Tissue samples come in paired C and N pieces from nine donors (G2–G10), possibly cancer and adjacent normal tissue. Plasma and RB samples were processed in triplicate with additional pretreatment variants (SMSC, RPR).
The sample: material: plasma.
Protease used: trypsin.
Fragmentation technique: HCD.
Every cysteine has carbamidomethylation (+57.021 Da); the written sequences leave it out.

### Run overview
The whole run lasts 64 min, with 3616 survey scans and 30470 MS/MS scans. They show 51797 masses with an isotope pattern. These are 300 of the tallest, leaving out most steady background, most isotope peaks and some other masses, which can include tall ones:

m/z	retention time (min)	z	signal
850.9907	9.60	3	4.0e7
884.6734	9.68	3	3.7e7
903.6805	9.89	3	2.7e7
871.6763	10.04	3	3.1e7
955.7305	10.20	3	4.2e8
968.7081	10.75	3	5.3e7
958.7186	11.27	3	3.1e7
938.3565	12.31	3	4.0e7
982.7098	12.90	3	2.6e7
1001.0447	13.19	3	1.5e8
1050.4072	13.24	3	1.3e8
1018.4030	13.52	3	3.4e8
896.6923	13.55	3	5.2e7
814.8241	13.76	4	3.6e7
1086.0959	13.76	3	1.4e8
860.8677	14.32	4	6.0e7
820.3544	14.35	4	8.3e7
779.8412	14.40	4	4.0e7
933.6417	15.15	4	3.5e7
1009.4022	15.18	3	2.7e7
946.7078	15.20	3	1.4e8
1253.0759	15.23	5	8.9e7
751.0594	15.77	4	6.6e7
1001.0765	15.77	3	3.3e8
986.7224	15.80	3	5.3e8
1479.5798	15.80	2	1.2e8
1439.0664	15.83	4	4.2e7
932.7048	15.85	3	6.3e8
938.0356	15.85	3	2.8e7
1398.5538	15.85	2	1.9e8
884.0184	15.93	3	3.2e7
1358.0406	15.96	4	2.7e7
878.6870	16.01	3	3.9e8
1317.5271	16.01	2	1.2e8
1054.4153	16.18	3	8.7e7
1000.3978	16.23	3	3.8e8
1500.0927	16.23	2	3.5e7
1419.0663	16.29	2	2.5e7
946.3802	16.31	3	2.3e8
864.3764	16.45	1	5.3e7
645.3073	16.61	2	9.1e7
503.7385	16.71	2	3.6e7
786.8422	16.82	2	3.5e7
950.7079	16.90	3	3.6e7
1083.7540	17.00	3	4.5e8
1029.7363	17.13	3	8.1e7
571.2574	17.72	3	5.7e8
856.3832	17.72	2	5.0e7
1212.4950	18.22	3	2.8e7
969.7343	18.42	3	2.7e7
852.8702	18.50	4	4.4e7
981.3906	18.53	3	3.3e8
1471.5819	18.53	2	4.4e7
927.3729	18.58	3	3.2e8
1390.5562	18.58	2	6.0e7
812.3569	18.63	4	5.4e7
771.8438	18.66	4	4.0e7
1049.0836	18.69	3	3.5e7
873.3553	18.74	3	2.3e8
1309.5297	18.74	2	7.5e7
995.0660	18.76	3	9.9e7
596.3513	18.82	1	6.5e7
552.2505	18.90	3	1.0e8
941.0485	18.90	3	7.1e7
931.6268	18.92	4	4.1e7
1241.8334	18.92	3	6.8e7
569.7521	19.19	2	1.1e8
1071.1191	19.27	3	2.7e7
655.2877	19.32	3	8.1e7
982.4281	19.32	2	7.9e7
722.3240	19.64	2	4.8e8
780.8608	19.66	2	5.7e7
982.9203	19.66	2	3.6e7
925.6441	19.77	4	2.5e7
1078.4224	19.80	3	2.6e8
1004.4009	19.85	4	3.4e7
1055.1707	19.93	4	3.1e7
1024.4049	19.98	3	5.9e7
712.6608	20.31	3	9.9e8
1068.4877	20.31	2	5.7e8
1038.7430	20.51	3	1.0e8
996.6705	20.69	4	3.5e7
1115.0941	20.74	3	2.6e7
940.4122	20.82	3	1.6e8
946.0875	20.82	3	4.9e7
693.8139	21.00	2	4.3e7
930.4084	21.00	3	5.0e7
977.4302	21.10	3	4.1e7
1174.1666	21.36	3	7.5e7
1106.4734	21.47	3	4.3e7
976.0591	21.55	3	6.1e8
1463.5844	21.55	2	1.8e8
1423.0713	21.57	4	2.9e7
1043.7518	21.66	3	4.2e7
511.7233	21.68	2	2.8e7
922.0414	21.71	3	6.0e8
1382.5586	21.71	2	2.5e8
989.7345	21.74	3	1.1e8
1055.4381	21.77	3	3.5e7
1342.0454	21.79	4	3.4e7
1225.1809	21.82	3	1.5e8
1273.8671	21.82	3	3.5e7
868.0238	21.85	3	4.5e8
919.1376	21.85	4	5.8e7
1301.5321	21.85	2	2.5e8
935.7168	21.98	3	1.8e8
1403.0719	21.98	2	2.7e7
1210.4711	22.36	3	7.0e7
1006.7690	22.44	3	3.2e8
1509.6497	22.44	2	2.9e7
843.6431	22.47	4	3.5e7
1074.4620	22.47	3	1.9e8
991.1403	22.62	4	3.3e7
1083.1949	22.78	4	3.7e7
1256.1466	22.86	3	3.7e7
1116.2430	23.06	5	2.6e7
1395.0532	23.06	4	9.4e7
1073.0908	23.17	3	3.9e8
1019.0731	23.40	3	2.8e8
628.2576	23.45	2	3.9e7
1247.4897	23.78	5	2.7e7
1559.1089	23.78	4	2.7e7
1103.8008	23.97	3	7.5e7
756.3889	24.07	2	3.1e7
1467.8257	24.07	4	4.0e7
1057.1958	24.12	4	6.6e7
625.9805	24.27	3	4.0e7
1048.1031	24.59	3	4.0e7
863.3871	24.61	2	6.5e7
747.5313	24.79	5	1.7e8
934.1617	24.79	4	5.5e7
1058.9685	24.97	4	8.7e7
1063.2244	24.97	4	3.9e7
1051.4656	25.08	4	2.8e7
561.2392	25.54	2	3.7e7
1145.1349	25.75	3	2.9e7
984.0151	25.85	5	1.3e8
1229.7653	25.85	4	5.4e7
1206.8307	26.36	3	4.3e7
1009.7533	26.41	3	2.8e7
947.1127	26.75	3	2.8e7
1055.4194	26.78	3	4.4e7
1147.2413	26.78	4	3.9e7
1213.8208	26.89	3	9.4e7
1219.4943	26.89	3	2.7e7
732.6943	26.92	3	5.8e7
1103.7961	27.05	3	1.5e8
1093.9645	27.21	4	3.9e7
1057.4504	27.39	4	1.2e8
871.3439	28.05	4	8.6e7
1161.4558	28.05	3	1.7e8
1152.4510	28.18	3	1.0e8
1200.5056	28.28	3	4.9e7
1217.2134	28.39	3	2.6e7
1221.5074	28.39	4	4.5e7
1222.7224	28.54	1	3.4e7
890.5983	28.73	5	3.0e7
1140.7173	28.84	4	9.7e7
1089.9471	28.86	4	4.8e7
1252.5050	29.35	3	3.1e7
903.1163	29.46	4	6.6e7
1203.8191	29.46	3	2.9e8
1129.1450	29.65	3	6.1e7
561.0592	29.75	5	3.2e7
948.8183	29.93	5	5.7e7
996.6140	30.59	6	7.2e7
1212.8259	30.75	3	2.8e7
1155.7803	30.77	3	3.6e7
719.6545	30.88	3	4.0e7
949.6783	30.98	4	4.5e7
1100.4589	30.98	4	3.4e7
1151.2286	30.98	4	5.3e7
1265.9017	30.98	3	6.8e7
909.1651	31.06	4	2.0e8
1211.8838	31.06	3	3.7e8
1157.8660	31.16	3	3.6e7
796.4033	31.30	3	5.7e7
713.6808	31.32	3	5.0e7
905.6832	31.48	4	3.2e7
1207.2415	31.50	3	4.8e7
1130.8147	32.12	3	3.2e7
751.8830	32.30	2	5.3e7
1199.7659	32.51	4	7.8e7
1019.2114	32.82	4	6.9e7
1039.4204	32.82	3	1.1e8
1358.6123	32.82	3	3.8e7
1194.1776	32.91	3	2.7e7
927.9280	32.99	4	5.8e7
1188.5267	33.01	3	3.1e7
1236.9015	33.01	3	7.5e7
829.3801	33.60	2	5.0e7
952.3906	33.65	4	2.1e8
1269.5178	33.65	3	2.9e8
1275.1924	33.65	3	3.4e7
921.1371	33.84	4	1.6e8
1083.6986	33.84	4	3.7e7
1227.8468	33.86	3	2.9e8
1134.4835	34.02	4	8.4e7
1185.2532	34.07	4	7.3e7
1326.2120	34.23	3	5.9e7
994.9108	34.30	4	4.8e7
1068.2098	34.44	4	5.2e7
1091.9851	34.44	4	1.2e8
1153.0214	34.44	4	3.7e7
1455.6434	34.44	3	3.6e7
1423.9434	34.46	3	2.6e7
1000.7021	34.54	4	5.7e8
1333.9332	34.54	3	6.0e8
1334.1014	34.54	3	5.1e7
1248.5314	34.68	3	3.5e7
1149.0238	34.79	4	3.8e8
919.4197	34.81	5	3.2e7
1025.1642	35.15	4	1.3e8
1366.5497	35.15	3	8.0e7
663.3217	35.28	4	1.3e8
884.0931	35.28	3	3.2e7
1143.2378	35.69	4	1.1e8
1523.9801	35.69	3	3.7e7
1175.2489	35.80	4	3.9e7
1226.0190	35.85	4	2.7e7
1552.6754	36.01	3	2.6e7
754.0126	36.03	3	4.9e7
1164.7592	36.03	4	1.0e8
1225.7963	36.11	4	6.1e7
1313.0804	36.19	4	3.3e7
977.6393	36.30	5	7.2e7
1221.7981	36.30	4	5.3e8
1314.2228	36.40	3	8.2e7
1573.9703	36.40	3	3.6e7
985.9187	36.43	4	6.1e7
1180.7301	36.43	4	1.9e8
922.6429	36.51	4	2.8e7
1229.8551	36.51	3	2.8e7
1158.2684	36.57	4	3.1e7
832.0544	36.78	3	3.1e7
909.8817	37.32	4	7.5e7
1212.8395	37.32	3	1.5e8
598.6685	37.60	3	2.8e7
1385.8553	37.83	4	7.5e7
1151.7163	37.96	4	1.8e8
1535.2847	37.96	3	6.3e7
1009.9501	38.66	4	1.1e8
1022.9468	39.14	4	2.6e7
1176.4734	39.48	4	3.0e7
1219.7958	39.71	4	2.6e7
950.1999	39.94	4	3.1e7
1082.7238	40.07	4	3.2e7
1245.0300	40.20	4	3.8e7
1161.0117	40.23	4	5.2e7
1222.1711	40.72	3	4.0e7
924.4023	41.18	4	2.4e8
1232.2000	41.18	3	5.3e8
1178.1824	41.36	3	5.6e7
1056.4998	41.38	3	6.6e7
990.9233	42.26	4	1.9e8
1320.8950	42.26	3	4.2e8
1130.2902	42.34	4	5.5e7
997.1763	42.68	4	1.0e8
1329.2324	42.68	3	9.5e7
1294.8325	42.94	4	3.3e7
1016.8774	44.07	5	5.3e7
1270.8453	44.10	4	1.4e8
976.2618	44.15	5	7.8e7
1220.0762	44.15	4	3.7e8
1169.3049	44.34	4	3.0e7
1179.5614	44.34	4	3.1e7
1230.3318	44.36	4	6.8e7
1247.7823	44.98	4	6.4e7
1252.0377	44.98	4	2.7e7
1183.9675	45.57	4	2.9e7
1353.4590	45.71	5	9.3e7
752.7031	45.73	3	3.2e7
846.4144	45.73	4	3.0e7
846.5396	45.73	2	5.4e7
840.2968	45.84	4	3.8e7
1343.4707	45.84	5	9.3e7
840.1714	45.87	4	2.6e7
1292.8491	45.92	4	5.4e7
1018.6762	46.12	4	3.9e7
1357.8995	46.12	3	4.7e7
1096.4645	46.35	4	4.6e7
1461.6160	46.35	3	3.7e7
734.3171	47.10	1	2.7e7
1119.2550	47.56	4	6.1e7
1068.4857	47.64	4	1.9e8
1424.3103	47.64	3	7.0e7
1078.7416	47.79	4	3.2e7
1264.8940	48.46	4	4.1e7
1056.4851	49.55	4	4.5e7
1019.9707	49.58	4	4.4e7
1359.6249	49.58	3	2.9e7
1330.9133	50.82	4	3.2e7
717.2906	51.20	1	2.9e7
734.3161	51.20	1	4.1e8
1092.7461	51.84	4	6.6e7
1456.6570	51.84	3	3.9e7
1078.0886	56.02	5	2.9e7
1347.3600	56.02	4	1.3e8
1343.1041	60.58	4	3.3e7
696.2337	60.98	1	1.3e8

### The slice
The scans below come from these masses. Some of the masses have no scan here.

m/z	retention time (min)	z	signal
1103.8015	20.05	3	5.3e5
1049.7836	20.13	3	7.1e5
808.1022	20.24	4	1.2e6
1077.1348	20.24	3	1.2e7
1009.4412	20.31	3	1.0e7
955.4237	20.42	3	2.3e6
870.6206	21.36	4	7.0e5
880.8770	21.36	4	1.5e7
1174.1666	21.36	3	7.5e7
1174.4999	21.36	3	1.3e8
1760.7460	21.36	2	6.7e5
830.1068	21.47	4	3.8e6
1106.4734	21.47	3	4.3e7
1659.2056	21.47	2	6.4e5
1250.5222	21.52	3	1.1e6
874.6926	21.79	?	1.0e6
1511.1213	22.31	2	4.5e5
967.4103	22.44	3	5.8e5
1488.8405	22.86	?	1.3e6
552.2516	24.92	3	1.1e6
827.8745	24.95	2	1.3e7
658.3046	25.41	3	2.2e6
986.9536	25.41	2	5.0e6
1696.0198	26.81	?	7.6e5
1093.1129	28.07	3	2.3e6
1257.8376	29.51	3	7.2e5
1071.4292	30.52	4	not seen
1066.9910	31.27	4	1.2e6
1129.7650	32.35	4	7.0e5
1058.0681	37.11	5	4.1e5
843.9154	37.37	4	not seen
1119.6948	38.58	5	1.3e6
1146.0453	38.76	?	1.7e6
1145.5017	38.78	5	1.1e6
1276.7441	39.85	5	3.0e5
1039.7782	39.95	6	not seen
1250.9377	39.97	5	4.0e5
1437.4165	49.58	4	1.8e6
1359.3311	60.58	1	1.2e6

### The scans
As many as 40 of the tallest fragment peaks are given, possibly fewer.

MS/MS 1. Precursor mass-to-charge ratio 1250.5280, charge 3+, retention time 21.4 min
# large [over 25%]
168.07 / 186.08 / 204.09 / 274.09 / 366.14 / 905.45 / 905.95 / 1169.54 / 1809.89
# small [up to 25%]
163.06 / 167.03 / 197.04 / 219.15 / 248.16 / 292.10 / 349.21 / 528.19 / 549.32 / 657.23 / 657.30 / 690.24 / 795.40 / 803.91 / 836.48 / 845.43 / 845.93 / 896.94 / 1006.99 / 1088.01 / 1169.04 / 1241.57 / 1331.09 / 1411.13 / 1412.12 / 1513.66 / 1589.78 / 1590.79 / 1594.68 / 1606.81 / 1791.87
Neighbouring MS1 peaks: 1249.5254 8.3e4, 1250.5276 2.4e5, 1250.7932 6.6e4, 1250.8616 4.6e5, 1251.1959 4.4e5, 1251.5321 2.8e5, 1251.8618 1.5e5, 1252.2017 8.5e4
Peak annotations: [(168.07, "HexNAc-2H2O"), (186.08, "HexNAc-H2O"), (204.09, "HexNAc"), (219.15, "a2"), (248.16, "y2"), (274.09, "NeuAc-H2O"), (292.10, "NeuAc"), (349.21, "y3"), (366.14, "HexHexNAc"), (528.19, "Hex2HexNAc"), (549.32, "y5"), (657.23, "HexHexNAcNeuAc"), (657.30, "b6"), (803.91, "Y0(2+)"), (836.48, "y8"), (905.45, "Y1(2+)"), (905.95, "Y1(2+) M+1"), (1006.99, "Y2(2+)"), (1088.01, "Y3(2+)"), (1169.04, "Y4(2+)"), (1169.54, "Y4(2+) M+1"), (1241.57, "b12-NH3"), (1606.81, "Y0"), (1809.89, "Y1")]
Proposed sequence: FVEGSHNSTVSLTTK, glycosylated (about 2142 Da of glycan, composition uncertain), taking the precursor as the M+1 isotope peak
Est. probability: 90%

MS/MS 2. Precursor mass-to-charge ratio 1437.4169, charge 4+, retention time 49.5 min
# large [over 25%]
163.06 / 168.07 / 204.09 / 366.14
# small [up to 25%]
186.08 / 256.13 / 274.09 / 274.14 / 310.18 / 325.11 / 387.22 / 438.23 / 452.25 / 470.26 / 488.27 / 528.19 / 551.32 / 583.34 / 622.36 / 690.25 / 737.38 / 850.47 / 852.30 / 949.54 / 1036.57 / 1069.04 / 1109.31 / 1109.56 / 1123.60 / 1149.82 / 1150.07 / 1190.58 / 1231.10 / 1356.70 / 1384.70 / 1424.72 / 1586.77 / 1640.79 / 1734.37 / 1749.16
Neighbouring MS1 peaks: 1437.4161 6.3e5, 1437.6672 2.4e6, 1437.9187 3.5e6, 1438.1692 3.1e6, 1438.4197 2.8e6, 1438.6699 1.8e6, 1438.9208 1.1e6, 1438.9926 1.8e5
Peak annotations: none
Proposed sequence: unknown

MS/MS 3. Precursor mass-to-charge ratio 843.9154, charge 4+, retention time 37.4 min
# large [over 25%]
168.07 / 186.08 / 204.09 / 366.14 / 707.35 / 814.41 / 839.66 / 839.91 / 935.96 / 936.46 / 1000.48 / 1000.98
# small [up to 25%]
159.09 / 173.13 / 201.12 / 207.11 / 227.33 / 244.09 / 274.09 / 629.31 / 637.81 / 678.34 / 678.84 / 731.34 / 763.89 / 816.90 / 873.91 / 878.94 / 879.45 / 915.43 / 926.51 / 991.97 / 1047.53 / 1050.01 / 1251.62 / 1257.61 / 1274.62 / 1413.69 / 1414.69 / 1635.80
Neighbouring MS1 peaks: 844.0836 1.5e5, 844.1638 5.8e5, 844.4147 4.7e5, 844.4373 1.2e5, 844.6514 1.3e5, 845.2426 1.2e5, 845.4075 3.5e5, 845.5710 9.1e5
Peak annotations: [(159.09, "immonium W"), (173.13, "SL-CO internal"), (201.12, "SL internal"), (207.11, "a2"), (244.09, "EN internal"), (629.31, "y10(2+)"), (637.81, "b12(2+)"), (678.34, "b13-H2O(2+)"), (678.84, "y11(2+)"), (707.35, "y12(2+)"), (731.34, "y6"), (763.89, "y13(2+)"), (814.41, "y14(2+)"), (839.66, "prec-NH3(4+)"), (839.91, "prec-NH3(4+) M+1"), (878.94, "y15(2+)"), (915.43, "y8"), (926.51, "b9"), (935.96, "y16(2+)"), (936.46, "y16(2+) M+1"), (991.97, "y17-NH3(2+)"), (1000.48, "y17(2+)"), (1000.98, "y17(2+) M+1"), (1050.01, "y18(2+)"), (1257.61, "y10"), (1274.62, "b12"), (1413.69, "y12"), (1414.69, "y12 M+1")]
Proposed sequence: FSLLGHASISCTVENETIGVWRPSPPTCEK
Est. probability: 90%

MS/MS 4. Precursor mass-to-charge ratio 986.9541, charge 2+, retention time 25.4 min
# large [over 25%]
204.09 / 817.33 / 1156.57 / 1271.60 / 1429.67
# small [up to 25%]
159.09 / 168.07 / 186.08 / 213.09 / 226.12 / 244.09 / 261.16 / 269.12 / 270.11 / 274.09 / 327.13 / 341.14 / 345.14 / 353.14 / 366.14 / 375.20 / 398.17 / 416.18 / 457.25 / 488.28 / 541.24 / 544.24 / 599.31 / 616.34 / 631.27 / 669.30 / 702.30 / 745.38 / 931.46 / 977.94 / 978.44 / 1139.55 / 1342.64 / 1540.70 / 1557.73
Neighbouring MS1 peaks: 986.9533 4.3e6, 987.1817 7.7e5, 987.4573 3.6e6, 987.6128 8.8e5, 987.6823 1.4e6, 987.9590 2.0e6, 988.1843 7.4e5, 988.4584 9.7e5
Peak annotations: [(159.09, "immonium W"), (213.09, "DP internal"), (226.12, "PQ internal"), (244.09, "b3"), (261.16, "y2"), (327.13, "b4-H2O"), (341.14, "DPQ internal"), (345.14, "b4"), (375.20, "y3"), (398.17, "b5-H2O"), (416.18, "b5"), (488.28, "y4"), (541.24, "PQWE internal"), (544.24, "b6"), (599.31, "y5-NH3"), (616.34, "y5"), (631.27, "b7"), (669.30, "PQWEQ internal"), (702.30, "b8"), (745.38, "y6"), (817.33, "b9"), (931.46, "y7"), (977.94, "prec-H2O(2+)"), (978.44, "prec-NH3(2+)"), (1139.55, "y9-NH3"), (1156.57, "y9"), (1271.60, "y10"), (1342.64, "y11"), (1429.67, "y12"), (1540.70, "y13-NH3"), (1557.73, "y13")]
Proposed sequence: GGETAQSADPQWEQLNNK
Est. probability: 99%

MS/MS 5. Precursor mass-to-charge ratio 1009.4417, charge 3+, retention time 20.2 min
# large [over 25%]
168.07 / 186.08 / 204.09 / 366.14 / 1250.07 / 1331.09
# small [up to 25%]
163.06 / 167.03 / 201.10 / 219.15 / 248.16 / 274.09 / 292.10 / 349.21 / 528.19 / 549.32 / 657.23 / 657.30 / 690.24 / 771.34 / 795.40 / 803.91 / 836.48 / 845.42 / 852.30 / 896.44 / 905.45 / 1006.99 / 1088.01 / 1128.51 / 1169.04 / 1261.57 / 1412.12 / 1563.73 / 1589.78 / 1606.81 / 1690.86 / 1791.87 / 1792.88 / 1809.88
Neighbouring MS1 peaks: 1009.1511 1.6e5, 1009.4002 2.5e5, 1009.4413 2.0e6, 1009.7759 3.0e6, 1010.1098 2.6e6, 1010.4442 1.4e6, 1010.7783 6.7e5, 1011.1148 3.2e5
Peak annotations: [(168.07, "HexNAc-2H2O"), (186.08, "HexNAc-H2O"), (204.09, "HexNAc"), (219.15, "a2"), (248.16, "y2"), (349.21, "y3"), (366.14, "HexHexNAc"), (528.19, "Hex2HexNAc"), (549.32, "y5"), (657.30, "b6"), (771.34, "b7"), (803.91, "Y0(2+)"), (836.48, "y8"), (905.45, "Y1(2+)"), (1006.99, "Y2(2+)"), (1088.01, "Y3(2+)"), (1169.04, "Y4(2+)"), (1250.07, "Y5(2+)"), (1606.81, "Y0"), (1809.88, "Y1")]
Proposed sequence: FVEGSHNSTVSLTTK with an N-glycan of about 1420 Da, composition not settled
Est. probability: 90%

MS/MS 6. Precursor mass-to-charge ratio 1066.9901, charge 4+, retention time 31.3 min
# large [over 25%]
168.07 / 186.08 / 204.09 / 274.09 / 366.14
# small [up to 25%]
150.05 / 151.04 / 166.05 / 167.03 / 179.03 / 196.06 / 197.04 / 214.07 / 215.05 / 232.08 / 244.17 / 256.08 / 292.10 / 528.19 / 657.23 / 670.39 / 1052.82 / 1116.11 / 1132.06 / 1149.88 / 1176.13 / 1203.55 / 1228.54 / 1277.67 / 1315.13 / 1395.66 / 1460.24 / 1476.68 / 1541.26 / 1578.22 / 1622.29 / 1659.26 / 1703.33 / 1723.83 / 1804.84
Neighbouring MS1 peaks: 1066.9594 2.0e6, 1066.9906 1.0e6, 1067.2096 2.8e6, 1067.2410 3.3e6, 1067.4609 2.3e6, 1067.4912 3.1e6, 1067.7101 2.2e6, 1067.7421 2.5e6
Peak annotations: none
Proposed sequence: not identified

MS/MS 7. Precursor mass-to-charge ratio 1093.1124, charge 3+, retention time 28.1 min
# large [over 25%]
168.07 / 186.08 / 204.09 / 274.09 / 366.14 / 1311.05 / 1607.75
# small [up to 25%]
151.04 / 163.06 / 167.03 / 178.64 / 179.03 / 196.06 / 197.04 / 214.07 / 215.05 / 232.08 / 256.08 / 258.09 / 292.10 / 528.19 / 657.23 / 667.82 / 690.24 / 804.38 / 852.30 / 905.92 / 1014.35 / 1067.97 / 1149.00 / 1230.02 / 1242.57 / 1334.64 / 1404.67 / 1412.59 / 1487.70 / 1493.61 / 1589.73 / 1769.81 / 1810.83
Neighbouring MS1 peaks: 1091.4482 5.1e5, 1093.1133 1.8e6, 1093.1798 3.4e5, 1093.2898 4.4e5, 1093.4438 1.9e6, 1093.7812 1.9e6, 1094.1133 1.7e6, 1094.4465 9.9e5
Peak annotations: none
Proposed sequence: unknown

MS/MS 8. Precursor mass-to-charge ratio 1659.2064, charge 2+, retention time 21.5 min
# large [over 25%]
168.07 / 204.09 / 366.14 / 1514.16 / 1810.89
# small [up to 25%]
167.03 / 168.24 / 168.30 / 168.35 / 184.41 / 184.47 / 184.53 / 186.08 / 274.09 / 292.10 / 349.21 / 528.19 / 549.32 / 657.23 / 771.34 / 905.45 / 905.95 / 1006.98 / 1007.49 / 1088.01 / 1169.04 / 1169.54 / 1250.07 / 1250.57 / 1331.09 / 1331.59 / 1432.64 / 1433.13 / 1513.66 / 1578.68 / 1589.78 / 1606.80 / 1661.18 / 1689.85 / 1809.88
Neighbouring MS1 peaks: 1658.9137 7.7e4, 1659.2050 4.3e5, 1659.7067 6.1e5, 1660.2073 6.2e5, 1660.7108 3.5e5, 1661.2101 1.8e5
Peak annotations: [(168.07, "HexNAc-2H2O"), (186.08, "HexNAc-H2O"), (204.09, "HexNAc"), (274.09, "NeuAc-H2O"), (292.10, "NeuAc"), (349.21, "y3"), (366.14, "HexHexNAc"), (528.19, "Hex2HexNAc"), (549.32, "y5"), (657.23, "HexHexNAcNeuAc"), (771.34, "b7"), (905.45, "Y1(2+)"), (905.95, "Y1(2+) M+1"), (1006.98, "Y2(2+)"), (1007.49, "Y2(2+) M+1"), (1088.01, "Y3(2+)"), (1169.04, "Y4(2+)"), (1169.54, "Y4(2+) M+1"), (1250.07, "Y5(2+)"), (1250.57, "Y5(2+) M+1"), (1606.80, "Y0"), (1809.88, "Y1"), (1810.89, "Y1 M+1")]
Proposed sequence: FVEGSHN[Glycan:HexNAc3Hex5NeuAc1]STVSLTTK
Est. probability: 90%

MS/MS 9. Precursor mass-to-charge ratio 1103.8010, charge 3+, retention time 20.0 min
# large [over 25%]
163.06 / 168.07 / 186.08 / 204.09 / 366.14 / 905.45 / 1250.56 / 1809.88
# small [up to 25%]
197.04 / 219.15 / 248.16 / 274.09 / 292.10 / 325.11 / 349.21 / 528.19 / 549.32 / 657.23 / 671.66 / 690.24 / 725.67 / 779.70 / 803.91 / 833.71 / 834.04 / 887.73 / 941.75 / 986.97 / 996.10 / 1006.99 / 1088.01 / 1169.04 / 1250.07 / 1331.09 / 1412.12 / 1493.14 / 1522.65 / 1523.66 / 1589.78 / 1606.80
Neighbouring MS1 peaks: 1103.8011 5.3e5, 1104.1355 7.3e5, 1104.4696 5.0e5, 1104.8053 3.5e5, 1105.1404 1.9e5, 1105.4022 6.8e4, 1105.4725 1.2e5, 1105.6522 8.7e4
Peak annotations: [(168.07, "HexNAc-2H2O"), (186.08, "HexNAc-H2O"), (204.09, "HexNAc"), (219.15, "a2"), (248.16, "y2"), (349.21, "y3"), (366.14, "HexHexNAc"), (528.19, "Hex2HexNAc"), (549.32, "y5"), (671.66, "Y2(3+)"), (725.67, "Y3(3+)"), (779.70, "Y4(3+)"), (803.91, "Y0(2+)"), (833.71, "Y5(3+)"), (834.04, "Y5(3+) M+1"), (905.45, "Y1(2+)"), (1006.99, "Y2(2+)"), (1088.01, "Y3(2+)"), (1169.04, "Y4(2+)"), (1250.07, "Y5(2+)"), (1250.56, "Y5(2+) M+1"), (1606.80, "Y0"), (1809.88, "Y1")]
Proposed sequence: FVEGSHNSTVSLTTK, glycosylated (about 1703 Da of glycan, composition uncertain)
Est. probability: 90%

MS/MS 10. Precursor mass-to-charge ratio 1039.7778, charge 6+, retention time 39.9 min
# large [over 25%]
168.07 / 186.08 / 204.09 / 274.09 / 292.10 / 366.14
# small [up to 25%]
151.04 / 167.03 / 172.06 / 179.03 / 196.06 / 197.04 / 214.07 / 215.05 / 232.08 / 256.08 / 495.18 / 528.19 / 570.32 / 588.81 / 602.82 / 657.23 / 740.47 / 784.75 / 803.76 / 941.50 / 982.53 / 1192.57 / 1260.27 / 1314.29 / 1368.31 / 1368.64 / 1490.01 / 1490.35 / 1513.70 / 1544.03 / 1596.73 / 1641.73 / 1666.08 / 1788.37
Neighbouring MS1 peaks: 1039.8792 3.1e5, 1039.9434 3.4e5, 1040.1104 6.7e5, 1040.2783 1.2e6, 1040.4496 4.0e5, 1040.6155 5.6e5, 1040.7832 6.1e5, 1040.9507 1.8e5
Peak annotations: none
Proposed sequence: no reliable match

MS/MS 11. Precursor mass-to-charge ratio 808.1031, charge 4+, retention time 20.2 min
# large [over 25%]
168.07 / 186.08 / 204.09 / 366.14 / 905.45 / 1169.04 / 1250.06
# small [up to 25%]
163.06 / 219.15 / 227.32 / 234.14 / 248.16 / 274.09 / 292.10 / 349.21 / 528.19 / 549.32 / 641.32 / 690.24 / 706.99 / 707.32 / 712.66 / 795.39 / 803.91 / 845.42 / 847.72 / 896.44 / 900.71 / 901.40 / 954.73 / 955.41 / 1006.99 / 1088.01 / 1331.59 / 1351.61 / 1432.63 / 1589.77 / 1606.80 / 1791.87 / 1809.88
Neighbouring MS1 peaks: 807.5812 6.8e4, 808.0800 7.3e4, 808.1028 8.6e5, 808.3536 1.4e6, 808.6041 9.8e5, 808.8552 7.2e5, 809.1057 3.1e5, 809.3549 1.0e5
Peak annotations: [(168.07, "HexNAc-2H2O"), (186.08, "HexNAc-H2O"), (204.09, "HexNAc"), (219.15, "a2"), (248.16, "y2"), (349.21, "y3"), (366.14, "HexHexNAc"), (528.19, "Hex2HexNAc"), (549.32, "y5"), (803.91, "Y0(2+)"), (905.45, "Y1(2+)"), (1006.99, "Y2(2+)"), (1088.01, "Y3(2+)"), (1169.04, "Y4(2+)"), (1250.06, "Y5(2+)"), (1606.80, "Y0"), (1809.88, "Y1")]
Proposed sequence: FVEGSHNSTVSLTTK carrying about 1623 Da of N-glycan of unsettled composition
Est. probability: 90%

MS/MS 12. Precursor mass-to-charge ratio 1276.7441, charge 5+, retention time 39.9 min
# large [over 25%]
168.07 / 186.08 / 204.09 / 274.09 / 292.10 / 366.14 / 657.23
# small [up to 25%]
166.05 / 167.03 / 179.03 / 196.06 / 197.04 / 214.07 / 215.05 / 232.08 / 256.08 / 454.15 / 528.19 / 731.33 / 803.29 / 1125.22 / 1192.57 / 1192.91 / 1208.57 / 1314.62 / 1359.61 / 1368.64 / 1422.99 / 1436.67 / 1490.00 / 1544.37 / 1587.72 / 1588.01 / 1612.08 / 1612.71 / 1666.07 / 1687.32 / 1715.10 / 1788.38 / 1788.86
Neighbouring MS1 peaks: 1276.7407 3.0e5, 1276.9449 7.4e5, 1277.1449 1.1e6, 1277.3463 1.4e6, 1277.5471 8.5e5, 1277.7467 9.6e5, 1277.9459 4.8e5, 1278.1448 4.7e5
Peak annotations: none
Proposed sequence: not identified

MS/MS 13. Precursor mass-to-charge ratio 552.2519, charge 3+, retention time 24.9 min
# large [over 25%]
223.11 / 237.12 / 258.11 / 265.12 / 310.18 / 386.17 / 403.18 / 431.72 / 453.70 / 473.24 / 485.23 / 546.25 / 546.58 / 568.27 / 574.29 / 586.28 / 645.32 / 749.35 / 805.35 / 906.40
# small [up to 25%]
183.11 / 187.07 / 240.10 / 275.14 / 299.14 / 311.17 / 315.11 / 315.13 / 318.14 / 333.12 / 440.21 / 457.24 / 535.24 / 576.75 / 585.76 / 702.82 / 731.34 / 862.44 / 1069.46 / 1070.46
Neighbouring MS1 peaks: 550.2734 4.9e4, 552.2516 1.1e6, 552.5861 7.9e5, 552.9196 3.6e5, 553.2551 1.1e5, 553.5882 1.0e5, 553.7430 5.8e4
Peak annotations: [(187.07, "GE internal"), (237.12, "y3(2+)"), (240.10, "b3-H2O"), (258.11, "b3"), (265.12, "TY internal"), (310.18, "y2"), (315.11, "TCA-H2O internal"), (315.13, "GEQ internal"), (333.12, "TCA internal"), (386.17, "b4"), (403.18, "y6(2+)"), (453.70, "y7(2+)"), (457.24, "a5"), (473.24, "y3"), (485.23, "b5"), (535.24, "y8(2+)"), (546.25, "prec-H2O(3+)"), (546.58, "prec-H2O(3+) M+1"), (568.27, "b6-H2O"), (574.29, "y4"), (576.75, "y9-H2O(2+)"), (585.76, "y9(2+)"), (586.28, "b6"), (645.32, "y5"), (731.34, "b7-H2O"), (749.35, "b7"), (805.35, "y6"), (906.40, "y7"), (1069.46, "y8"), (1070.46, "y8 M+1")]
Proposed sequence: AGEQVTYTCATYYK
Est. probability: 99%

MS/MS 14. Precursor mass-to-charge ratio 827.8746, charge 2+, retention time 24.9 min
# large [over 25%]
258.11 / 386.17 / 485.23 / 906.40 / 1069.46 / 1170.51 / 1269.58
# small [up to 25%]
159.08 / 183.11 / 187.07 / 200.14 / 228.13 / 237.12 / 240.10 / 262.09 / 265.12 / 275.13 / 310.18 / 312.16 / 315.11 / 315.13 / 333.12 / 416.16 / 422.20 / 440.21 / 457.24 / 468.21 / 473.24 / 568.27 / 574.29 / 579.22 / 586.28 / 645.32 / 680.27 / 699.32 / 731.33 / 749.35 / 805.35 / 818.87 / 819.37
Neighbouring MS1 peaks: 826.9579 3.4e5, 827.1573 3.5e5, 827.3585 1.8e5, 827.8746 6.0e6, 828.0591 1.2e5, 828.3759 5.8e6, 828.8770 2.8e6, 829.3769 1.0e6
The same neutral mass as scan 13, in a different charge state and at about the same time. The peaks in common include that scan's b7, y2, y3, y4, y5, y6, y7 and y8.
Peak annotations: [(159.08, "GE-CO internal"), (187.07, "GE internal"), (200.14, "QV-CO internal"), (228.13, "QV internal"), (237.12, "TY-CO internal"), (240.10, "b3-H2O"), (258.11, "b3"), (262.09, "TC internal"), (265.12, "TY internal"), (310.18, "y2"), (315.11, "TCA-H2O internal"), (315.13, "GEQ internal"), (333.12, "TCA internal"), (386.17, "b4"), (457.24, "a5"), (468.21, "b5-NH3"), (473.24, "y3"), (485.23, "b5"), (568.27, "b6-H2O"), (574.29, "y4"), (586.28, "b6"), (645.32, "y5"), (699.32, "y11(2+)"), (731.33, "b7-H2O"), (749.35, "b7"), (805.35, "y6"), (818.87, "prec-H2O(2+)"), (819.37, "prec-NH3(2+)"), (906.40, "y7"), (1069.46, "y8"), (1170.51, "y9"), (1269.58, "y10")]
Proposed sequence: AGEQVTYTCATYYK
Est. probability: 99%

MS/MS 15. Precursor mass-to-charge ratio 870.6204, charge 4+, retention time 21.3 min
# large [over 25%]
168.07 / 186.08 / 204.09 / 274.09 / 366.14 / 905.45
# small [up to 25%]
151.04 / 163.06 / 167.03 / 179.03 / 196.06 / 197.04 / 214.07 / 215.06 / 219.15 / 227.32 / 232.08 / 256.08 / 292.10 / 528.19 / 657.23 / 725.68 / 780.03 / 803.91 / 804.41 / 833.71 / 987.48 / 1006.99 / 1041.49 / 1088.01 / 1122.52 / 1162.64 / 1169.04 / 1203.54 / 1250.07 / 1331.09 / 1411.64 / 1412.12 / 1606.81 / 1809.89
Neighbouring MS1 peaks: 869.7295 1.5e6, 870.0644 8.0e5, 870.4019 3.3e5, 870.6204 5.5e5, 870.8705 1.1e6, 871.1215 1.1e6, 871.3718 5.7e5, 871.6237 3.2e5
Peak annotations: none
Proposed sequence: none found

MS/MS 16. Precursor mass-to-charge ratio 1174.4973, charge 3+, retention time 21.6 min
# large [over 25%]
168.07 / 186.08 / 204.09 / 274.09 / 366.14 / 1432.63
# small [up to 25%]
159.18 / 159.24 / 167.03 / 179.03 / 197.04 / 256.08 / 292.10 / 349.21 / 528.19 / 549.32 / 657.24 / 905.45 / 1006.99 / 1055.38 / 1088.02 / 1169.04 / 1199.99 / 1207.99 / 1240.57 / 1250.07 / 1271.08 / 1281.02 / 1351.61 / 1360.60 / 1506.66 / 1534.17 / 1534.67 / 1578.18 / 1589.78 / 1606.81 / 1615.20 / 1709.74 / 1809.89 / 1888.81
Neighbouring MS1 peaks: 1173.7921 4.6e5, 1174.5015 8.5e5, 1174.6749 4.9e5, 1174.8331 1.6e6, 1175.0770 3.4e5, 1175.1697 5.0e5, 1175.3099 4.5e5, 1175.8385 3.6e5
Peak annotations: none
Proposed sequence: unidentified

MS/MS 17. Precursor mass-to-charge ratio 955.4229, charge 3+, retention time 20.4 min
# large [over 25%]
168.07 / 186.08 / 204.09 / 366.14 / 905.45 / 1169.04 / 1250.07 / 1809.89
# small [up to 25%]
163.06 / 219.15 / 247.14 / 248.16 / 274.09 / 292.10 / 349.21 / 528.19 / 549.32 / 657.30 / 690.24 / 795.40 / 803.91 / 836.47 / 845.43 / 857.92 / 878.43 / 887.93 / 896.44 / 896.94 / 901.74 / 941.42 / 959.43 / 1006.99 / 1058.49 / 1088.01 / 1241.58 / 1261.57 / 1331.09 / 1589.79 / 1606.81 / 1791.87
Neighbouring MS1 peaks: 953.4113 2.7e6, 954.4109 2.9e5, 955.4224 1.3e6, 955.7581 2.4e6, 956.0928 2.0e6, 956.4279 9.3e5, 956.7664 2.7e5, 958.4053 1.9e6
Peak annotations: [(168.07, "HexNAc-2H2O"), (186.08, "HexNAc-H2O"), (204.09, "HexNAc"), (219.15, "a2"), (247.14, "b2"), (248.16, "y2"), (349.21, "y3"), (366.14, "HexHexNAc"), (528.19, "Hex2HexNAc"), (549.32, "y5"), (657.30, "b6"), (803.91, "Y0(2+)"), (836.47, "y8"), (905.45, "Y1(2+)"), (941.42, "b9-H2O"), (959.43, "b9"), (1006.99, "Y2(2+)"), (1058.49, "b10"), (1088.01, "Y3(2+)"), (1169.04, "Y4(2+)"), (1241.58, "b12-NH3"), (1250.07, "Y5(2+)"), (1606.81, "Y0"), (1809.89, "Y1")]
Proposed sequence: FVEGSHNSTVSLTTK, glycosylated (about 1257 Da of glycan, composition uncertain)
Est. probability: 90%

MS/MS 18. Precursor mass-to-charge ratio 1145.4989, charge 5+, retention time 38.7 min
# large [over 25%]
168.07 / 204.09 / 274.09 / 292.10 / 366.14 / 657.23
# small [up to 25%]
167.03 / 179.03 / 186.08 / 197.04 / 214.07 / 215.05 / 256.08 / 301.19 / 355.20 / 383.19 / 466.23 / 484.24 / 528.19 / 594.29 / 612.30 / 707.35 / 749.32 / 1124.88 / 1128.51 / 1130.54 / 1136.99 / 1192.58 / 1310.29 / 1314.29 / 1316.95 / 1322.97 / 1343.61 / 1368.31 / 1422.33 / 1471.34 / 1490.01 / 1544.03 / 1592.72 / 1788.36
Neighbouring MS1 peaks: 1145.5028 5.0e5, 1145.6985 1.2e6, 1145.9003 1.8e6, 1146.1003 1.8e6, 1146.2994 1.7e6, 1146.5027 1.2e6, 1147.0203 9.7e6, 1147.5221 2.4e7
Peak annotations: none
Proposed sequence: no reliable match

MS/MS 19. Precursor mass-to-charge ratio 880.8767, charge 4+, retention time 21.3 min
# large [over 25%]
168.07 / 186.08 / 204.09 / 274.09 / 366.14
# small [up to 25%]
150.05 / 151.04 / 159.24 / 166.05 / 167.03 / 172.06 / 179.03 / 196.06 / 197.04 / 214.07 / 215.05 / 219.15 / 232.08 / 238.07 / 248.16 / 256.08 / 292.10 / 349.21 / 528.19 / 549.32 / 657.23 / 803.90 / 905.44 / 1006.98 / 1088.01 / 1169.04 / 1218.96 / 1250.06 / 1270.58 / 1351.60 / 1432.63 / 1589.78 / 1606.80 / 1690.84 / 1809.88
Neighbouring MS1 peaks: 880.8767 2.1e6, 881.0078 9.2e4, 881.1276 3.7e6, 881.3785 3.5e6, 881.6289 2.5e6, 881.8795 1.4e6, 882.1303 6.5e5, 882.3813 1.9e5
Peak annotations: [(168.07, "HexNAc-2H2O"), (186.08, "HexNAc-H2O"), (204.09, "HexNAc"), (219.15, "a2"), (248.16, "y2"), (274.09, "NeuAc-H2O"), (292.10, "NeuAc"), (349.21, "y3"), (366.14, "HexHexNAc"), (528.19, "Hex2HexNAc"), (549.32, "y5"), (657.23, "HexHexNAcNeuAc"), (803.90, "Y0(2+)"), (905.44, "Y1(2+)"), (1006.98, "Y2(2+)"), (1088.01, "Y3(2+)"), (1169.04, "Y4(2+)"), (1250.06, "Y5(2+)"), (1606.80, "Y0"), (1809.88, "Y1")]
Proposed sequence: FVEGSHN[Glycan:HexNAc4Hex5NeuAc1]STVSLTTK
Est. probability: 90%

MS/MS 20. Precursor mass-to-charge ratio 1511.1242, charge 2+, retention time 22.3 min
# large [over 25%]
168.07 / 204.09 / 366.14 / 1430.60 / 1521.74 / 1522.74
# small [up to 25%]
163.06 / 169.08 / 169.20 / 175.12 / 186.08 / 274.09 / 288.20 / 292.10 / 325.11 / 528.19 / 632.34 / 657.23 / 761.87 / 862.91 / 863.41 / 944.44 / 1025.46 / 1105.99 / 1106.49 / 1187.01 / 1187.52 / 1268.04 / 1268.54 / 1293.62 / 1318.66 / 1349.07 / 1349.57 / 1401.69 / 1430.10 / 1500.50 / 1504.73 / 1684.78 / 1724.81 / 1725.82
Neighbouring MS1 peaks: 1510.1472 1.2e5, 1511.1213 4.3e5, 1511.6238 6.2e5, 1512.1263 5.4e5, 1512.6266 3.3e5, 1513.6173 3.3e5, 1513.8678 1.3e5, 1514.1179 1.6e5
Peak annotations: [(168.07, "HexNAc-2H2O"), (175.12, "y1"), (186.08, "HexNAc-H2O"), (204.09, "HexNAc"), (288.20, "y2"), (366.14, "HexHexNAc"), (528.19, "Hex2HexNAc"), (632.34, "y5"), (862.91, "Y2(2+)"), (863.41, "Y2(2+) M+1"), (1105.99, "Y5(2+)"), (1106.49, "Y5(2+) M+1"), (1318.66, "Y0"), (1521.74, "Y1"), (1522.74, "Y1 M+1"), (1724.81, "Y2"), (1725.82, "Y2 M+1")]
Proposed sequence: IDSTGNVTNELR carrying about 1703 Da of N-glycan of unsettled composition
Est. probability: 90%

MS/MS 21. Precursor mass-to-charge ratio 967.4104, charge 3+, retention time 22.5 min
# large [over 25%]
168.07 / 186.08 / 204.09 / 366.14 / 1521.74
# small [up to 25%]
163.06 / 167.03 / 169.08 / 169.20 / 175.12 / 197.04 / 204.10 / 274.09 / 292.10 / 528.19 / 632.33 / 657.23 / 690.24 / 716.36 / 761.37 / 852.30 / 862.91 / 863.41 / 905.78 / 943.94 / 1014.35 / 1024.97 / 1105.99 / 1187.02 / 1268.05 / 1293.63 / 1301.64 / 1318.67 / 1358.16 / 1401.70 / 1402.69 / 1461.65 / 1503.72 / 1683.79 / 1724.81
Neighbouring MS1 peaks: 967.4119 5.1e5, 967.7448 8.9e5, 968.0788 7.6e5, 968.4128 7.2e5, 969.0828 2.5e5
Peak annotations: none
Proposed sequence: no confident match

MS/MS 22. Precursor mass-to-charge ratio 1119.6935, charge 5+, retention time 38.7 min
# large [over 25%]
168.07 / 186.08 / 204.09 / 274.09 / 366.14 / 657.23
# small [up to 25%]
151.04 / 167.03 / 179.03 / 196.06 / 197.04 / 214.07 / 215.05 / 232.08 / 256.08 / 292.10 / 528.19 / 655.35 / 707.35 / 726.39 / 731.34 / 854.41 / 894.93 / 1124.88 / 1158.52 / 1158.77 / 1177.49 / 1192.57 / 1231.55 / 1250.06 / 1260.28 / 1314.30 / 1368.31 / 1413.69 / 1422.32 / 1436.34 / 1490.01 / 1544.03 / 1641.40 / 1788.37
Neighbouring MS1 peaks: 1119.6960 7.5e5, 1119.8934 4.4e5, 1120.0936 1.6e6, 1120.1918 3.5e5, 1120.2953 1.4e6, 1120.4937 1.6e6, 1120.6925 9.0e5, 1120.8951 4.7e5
Peak annotations: none
Proposed sequence: none found

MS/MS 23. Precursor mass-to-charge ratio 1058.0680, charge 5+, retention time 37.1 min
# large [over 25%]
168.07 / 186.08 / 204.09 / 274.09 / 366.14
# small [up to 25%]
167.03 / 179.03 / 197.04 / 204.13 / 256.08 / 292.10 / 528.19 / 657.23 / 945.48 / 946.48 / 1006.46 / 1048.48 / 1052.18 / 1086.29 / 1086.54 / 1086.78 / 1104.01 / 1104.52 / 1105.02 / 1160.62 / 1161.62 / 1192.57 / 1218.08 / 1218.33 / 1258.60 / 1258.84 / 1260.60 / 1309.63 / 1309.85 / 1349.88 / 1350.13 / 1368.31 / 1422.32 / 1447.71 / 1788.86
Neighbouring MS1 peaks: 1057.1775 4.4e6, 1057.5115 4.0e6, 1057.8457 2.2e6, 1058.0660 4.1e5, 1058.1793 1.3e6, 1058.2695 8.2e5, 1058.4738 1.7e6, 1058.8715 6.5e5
Peak annotations: none
Proposed sequence: no peptide assigned

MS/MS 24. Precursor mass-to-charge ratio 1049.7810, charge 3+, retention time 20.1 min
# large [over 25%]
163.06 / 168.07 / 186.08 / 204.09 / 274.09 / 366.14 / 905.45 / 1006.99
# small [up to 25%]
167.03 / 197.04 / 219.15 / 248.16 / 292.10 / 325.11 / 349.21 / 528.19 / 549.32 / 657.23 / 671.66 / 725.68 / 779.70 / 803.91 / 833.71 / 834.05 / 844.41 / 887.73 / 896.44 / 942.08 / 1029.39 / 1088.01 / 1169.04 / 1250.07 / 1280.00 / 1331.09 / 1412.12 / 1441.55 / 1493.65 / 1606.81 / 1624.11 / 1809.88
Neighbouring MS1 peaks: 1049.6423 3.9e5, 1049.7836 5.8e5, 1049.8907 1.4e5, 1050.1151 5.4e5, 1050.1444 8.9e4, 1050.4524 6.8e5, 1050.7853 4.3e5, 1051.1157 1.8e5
Peak annotations: [(168.07, "HexNAc-2H2O"), (186.08, "HexNAc-H2O"), (204.09, "HexNAc"), (219.15, "a2"), (248.16, "y2"), (349.21, "y3"), (366.14, "HexHexNAc"), (528.19, "Hex2HexNAc"), (549.32, "y5"), (671.66, "Y2(3+)"), (725.68, "Y3(3+)"), (779.70, "Y4(3+)"), (803.91, "Y0(2+)"), (833.71, "Y5(3+)"), (834.05, "Y5(3+) M+1"), (905.45, "Y1(2+)"), (1006.99, "Y2(2+)"), (1088.01, "Y3(2+)"), (1169.04, "Y4(2+)"), (1250.07, "Y5(2+)"), (1606.81, "Y0"), (1809.88, "Y1")]
Proposed sequence: FVEGSHNSTVSLTTK with an N-glycan of about 1541 Da, composition not settled
Est. probability: 90%

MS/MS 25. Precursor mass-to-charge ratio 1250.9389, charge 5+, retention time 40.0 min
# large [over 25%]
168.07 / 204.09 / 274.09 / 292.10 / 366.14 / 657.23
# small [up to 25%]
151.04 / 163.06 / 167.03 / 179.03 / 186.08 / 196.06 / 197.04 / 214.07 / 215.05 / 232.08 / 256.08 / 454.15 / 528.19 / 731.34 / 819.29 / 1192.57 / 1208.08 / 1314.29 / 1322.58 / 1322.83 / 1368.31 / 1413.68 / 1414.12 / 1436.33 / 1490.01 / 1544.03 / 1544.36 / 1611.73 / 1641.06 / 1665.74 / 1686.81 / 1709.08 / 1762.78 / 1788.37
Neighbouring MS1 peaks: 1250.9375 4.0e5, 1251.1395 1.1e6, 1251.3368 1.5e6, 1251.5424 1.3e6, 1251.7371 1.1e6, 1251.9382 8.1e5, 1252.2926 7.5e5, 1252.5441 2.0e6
Peak annotations: none
Proposed sequence: unidentified

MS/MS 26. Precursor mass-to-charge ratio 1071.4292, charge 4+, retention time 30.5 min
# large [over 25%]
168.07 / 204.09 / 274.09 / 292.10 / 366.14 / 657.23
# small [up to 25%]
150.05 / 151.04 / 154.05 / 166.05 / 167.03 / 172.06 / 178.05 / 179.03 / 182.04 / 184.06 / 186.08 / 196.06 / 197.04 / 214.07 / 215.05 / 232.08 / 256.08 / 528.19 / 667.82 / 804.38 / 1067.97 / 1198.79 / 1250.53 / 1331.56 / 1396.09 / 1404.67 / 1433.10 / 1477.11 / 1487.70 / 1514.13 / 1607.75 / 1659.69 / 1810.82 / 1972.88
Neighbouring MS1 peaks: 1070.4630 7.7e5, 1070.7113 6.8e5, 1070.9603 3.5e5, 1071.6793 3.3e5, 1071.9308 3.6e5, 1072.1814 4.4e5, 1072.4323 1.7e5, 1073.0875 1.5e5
Peak annotations: none
Proposed sequence: no peptide assigned

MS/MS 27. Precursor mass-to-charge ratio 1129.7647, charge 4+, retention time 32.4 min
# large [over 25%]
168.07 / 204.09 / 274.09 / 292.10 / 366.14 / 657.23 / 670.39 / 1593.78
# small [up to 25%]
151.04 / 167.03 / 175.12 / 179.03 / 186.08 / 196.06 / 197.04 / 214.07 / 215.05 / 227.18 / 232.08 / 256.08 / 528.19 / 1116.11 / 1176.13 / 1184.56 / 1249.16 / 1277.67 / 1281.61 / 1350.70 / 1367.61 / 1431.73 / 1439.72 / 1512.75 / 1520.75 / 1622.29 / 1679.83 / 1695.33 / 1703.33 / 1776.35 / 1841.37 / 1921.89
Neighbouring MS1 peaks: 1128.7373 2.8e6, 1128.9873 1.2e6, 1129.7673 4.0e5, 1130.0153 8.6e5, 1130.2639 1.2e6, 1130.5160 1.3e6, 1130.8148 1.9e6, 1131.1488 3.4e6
Peak annotations: none
Proposed sequence: unassigned

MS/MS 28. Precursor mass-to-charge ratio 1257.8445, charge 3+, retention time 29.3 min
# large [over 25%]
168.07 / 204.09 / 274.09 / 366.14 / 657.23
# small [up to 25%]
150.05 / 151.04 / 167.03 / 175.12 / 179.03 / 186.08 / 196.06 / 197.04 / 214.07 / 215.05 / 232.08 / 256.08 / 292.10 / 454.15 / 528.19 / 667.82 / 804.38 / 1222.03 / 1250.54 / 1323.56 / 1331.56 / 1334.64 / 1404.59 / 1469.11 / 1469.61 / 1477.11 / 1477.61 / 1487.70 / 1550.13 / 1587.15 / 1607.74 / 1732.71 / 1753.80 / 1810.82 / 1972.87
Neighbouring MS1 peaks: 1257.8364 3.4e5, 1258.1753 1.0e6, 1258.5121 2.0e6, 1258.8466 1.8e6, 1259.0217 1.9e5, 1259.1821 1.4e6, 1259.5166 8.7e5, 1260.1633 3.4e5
Peak annotations: none
Proposed sequence: unassigned

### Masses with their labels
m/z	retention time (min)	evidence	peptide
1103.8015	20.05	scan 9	FVEGSHNSTVSLTTK with an N-glycan of about 1703 Da, composition not settled
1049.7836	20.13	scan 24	FVEGSHNSTVSLTTK plus an N-glycan near 1541 Da; its composition is open
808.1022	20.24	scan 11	FVEGSHNSTVSLTTK, glycosylated (about 1623 Da of glycan, composition uncertain)
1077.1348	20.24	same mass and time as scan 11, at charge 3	FVEGSHNSTVSLTTK with an N-glycan of about 1623 Da, composition not settled
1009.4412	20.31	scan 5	FVEGSHNSTVSLTTK plus an N-glycan near 1420 Da; its composition is open
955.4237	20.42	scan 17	FVEGSHNSTVSLTTK carrying about 1257 Da of N-glycan of unsettled composition
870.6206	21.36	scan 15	unassigned
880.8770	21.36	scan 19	FVEGSHN[Glycan:HexNAc4Hex5NeuAc1]STVSLTTK
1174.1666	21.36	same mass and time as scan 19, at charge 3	FVEGSHN[Glycan:HexNAc4Hex5NeuAc1]STVSLTTK
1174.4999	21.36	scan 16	unassigned
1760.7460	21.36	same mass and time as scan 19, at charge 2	FVEGSHN[Glycan:HexNAc4Hex5NeuAc1]STVSLTTK
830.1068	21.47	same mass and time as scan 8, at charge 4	FVEGSHN[Glycan:HexNAc3Hex5NeuAc1]STVSLTTK
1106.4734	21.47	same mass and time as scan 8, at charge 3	FVEGSHN[Glycan:HexNAc3Hex5NeuAc1]STVSLTTK
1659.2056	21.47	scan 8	FVEGSHN[Glycan:HexNAc3Hex5NeuAc1]STVSLTTK
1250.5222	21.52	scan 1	FVEGSHNSTVSLTTK, glycosylated (about 2142 Da of glycan, composition uncertain), taking the precursor as the M+1 isotope peak
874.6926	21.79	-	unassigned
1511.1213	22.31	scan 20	IDSTGNVTNELR, glycosylated (about 1703 Da of glycan, composition uncertain)
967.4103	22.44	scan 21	unassigned
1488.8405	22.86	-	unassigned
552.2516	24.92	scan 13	AGEQVTYTCATYYK
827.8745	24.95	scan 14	AGEQVTYTCATYYK
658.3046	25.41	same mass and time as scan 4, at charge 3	GGETAQSADPQWEQLNNK
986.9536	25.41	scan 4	GGETAQSADPQWEQLNNK
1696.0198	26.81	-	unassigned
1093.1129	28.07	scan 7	unassigned
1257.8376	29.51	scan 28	unassigned
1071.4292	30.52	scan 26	unassigned
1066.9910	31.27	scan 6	unassigned
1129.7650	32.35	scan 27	unassigned
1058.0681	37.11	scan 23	unassigned
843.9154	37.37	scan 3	FSLLGHASISCTVENETIGVWRPSPPTCEK
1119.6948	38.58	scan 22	unassigned
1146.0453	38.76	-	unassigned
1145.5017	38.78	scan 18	unassigned
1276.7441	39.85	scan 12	unassigned
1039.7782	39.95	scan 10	unassigned
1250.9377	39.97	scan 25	unassigned
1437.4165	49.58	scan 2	unassigned
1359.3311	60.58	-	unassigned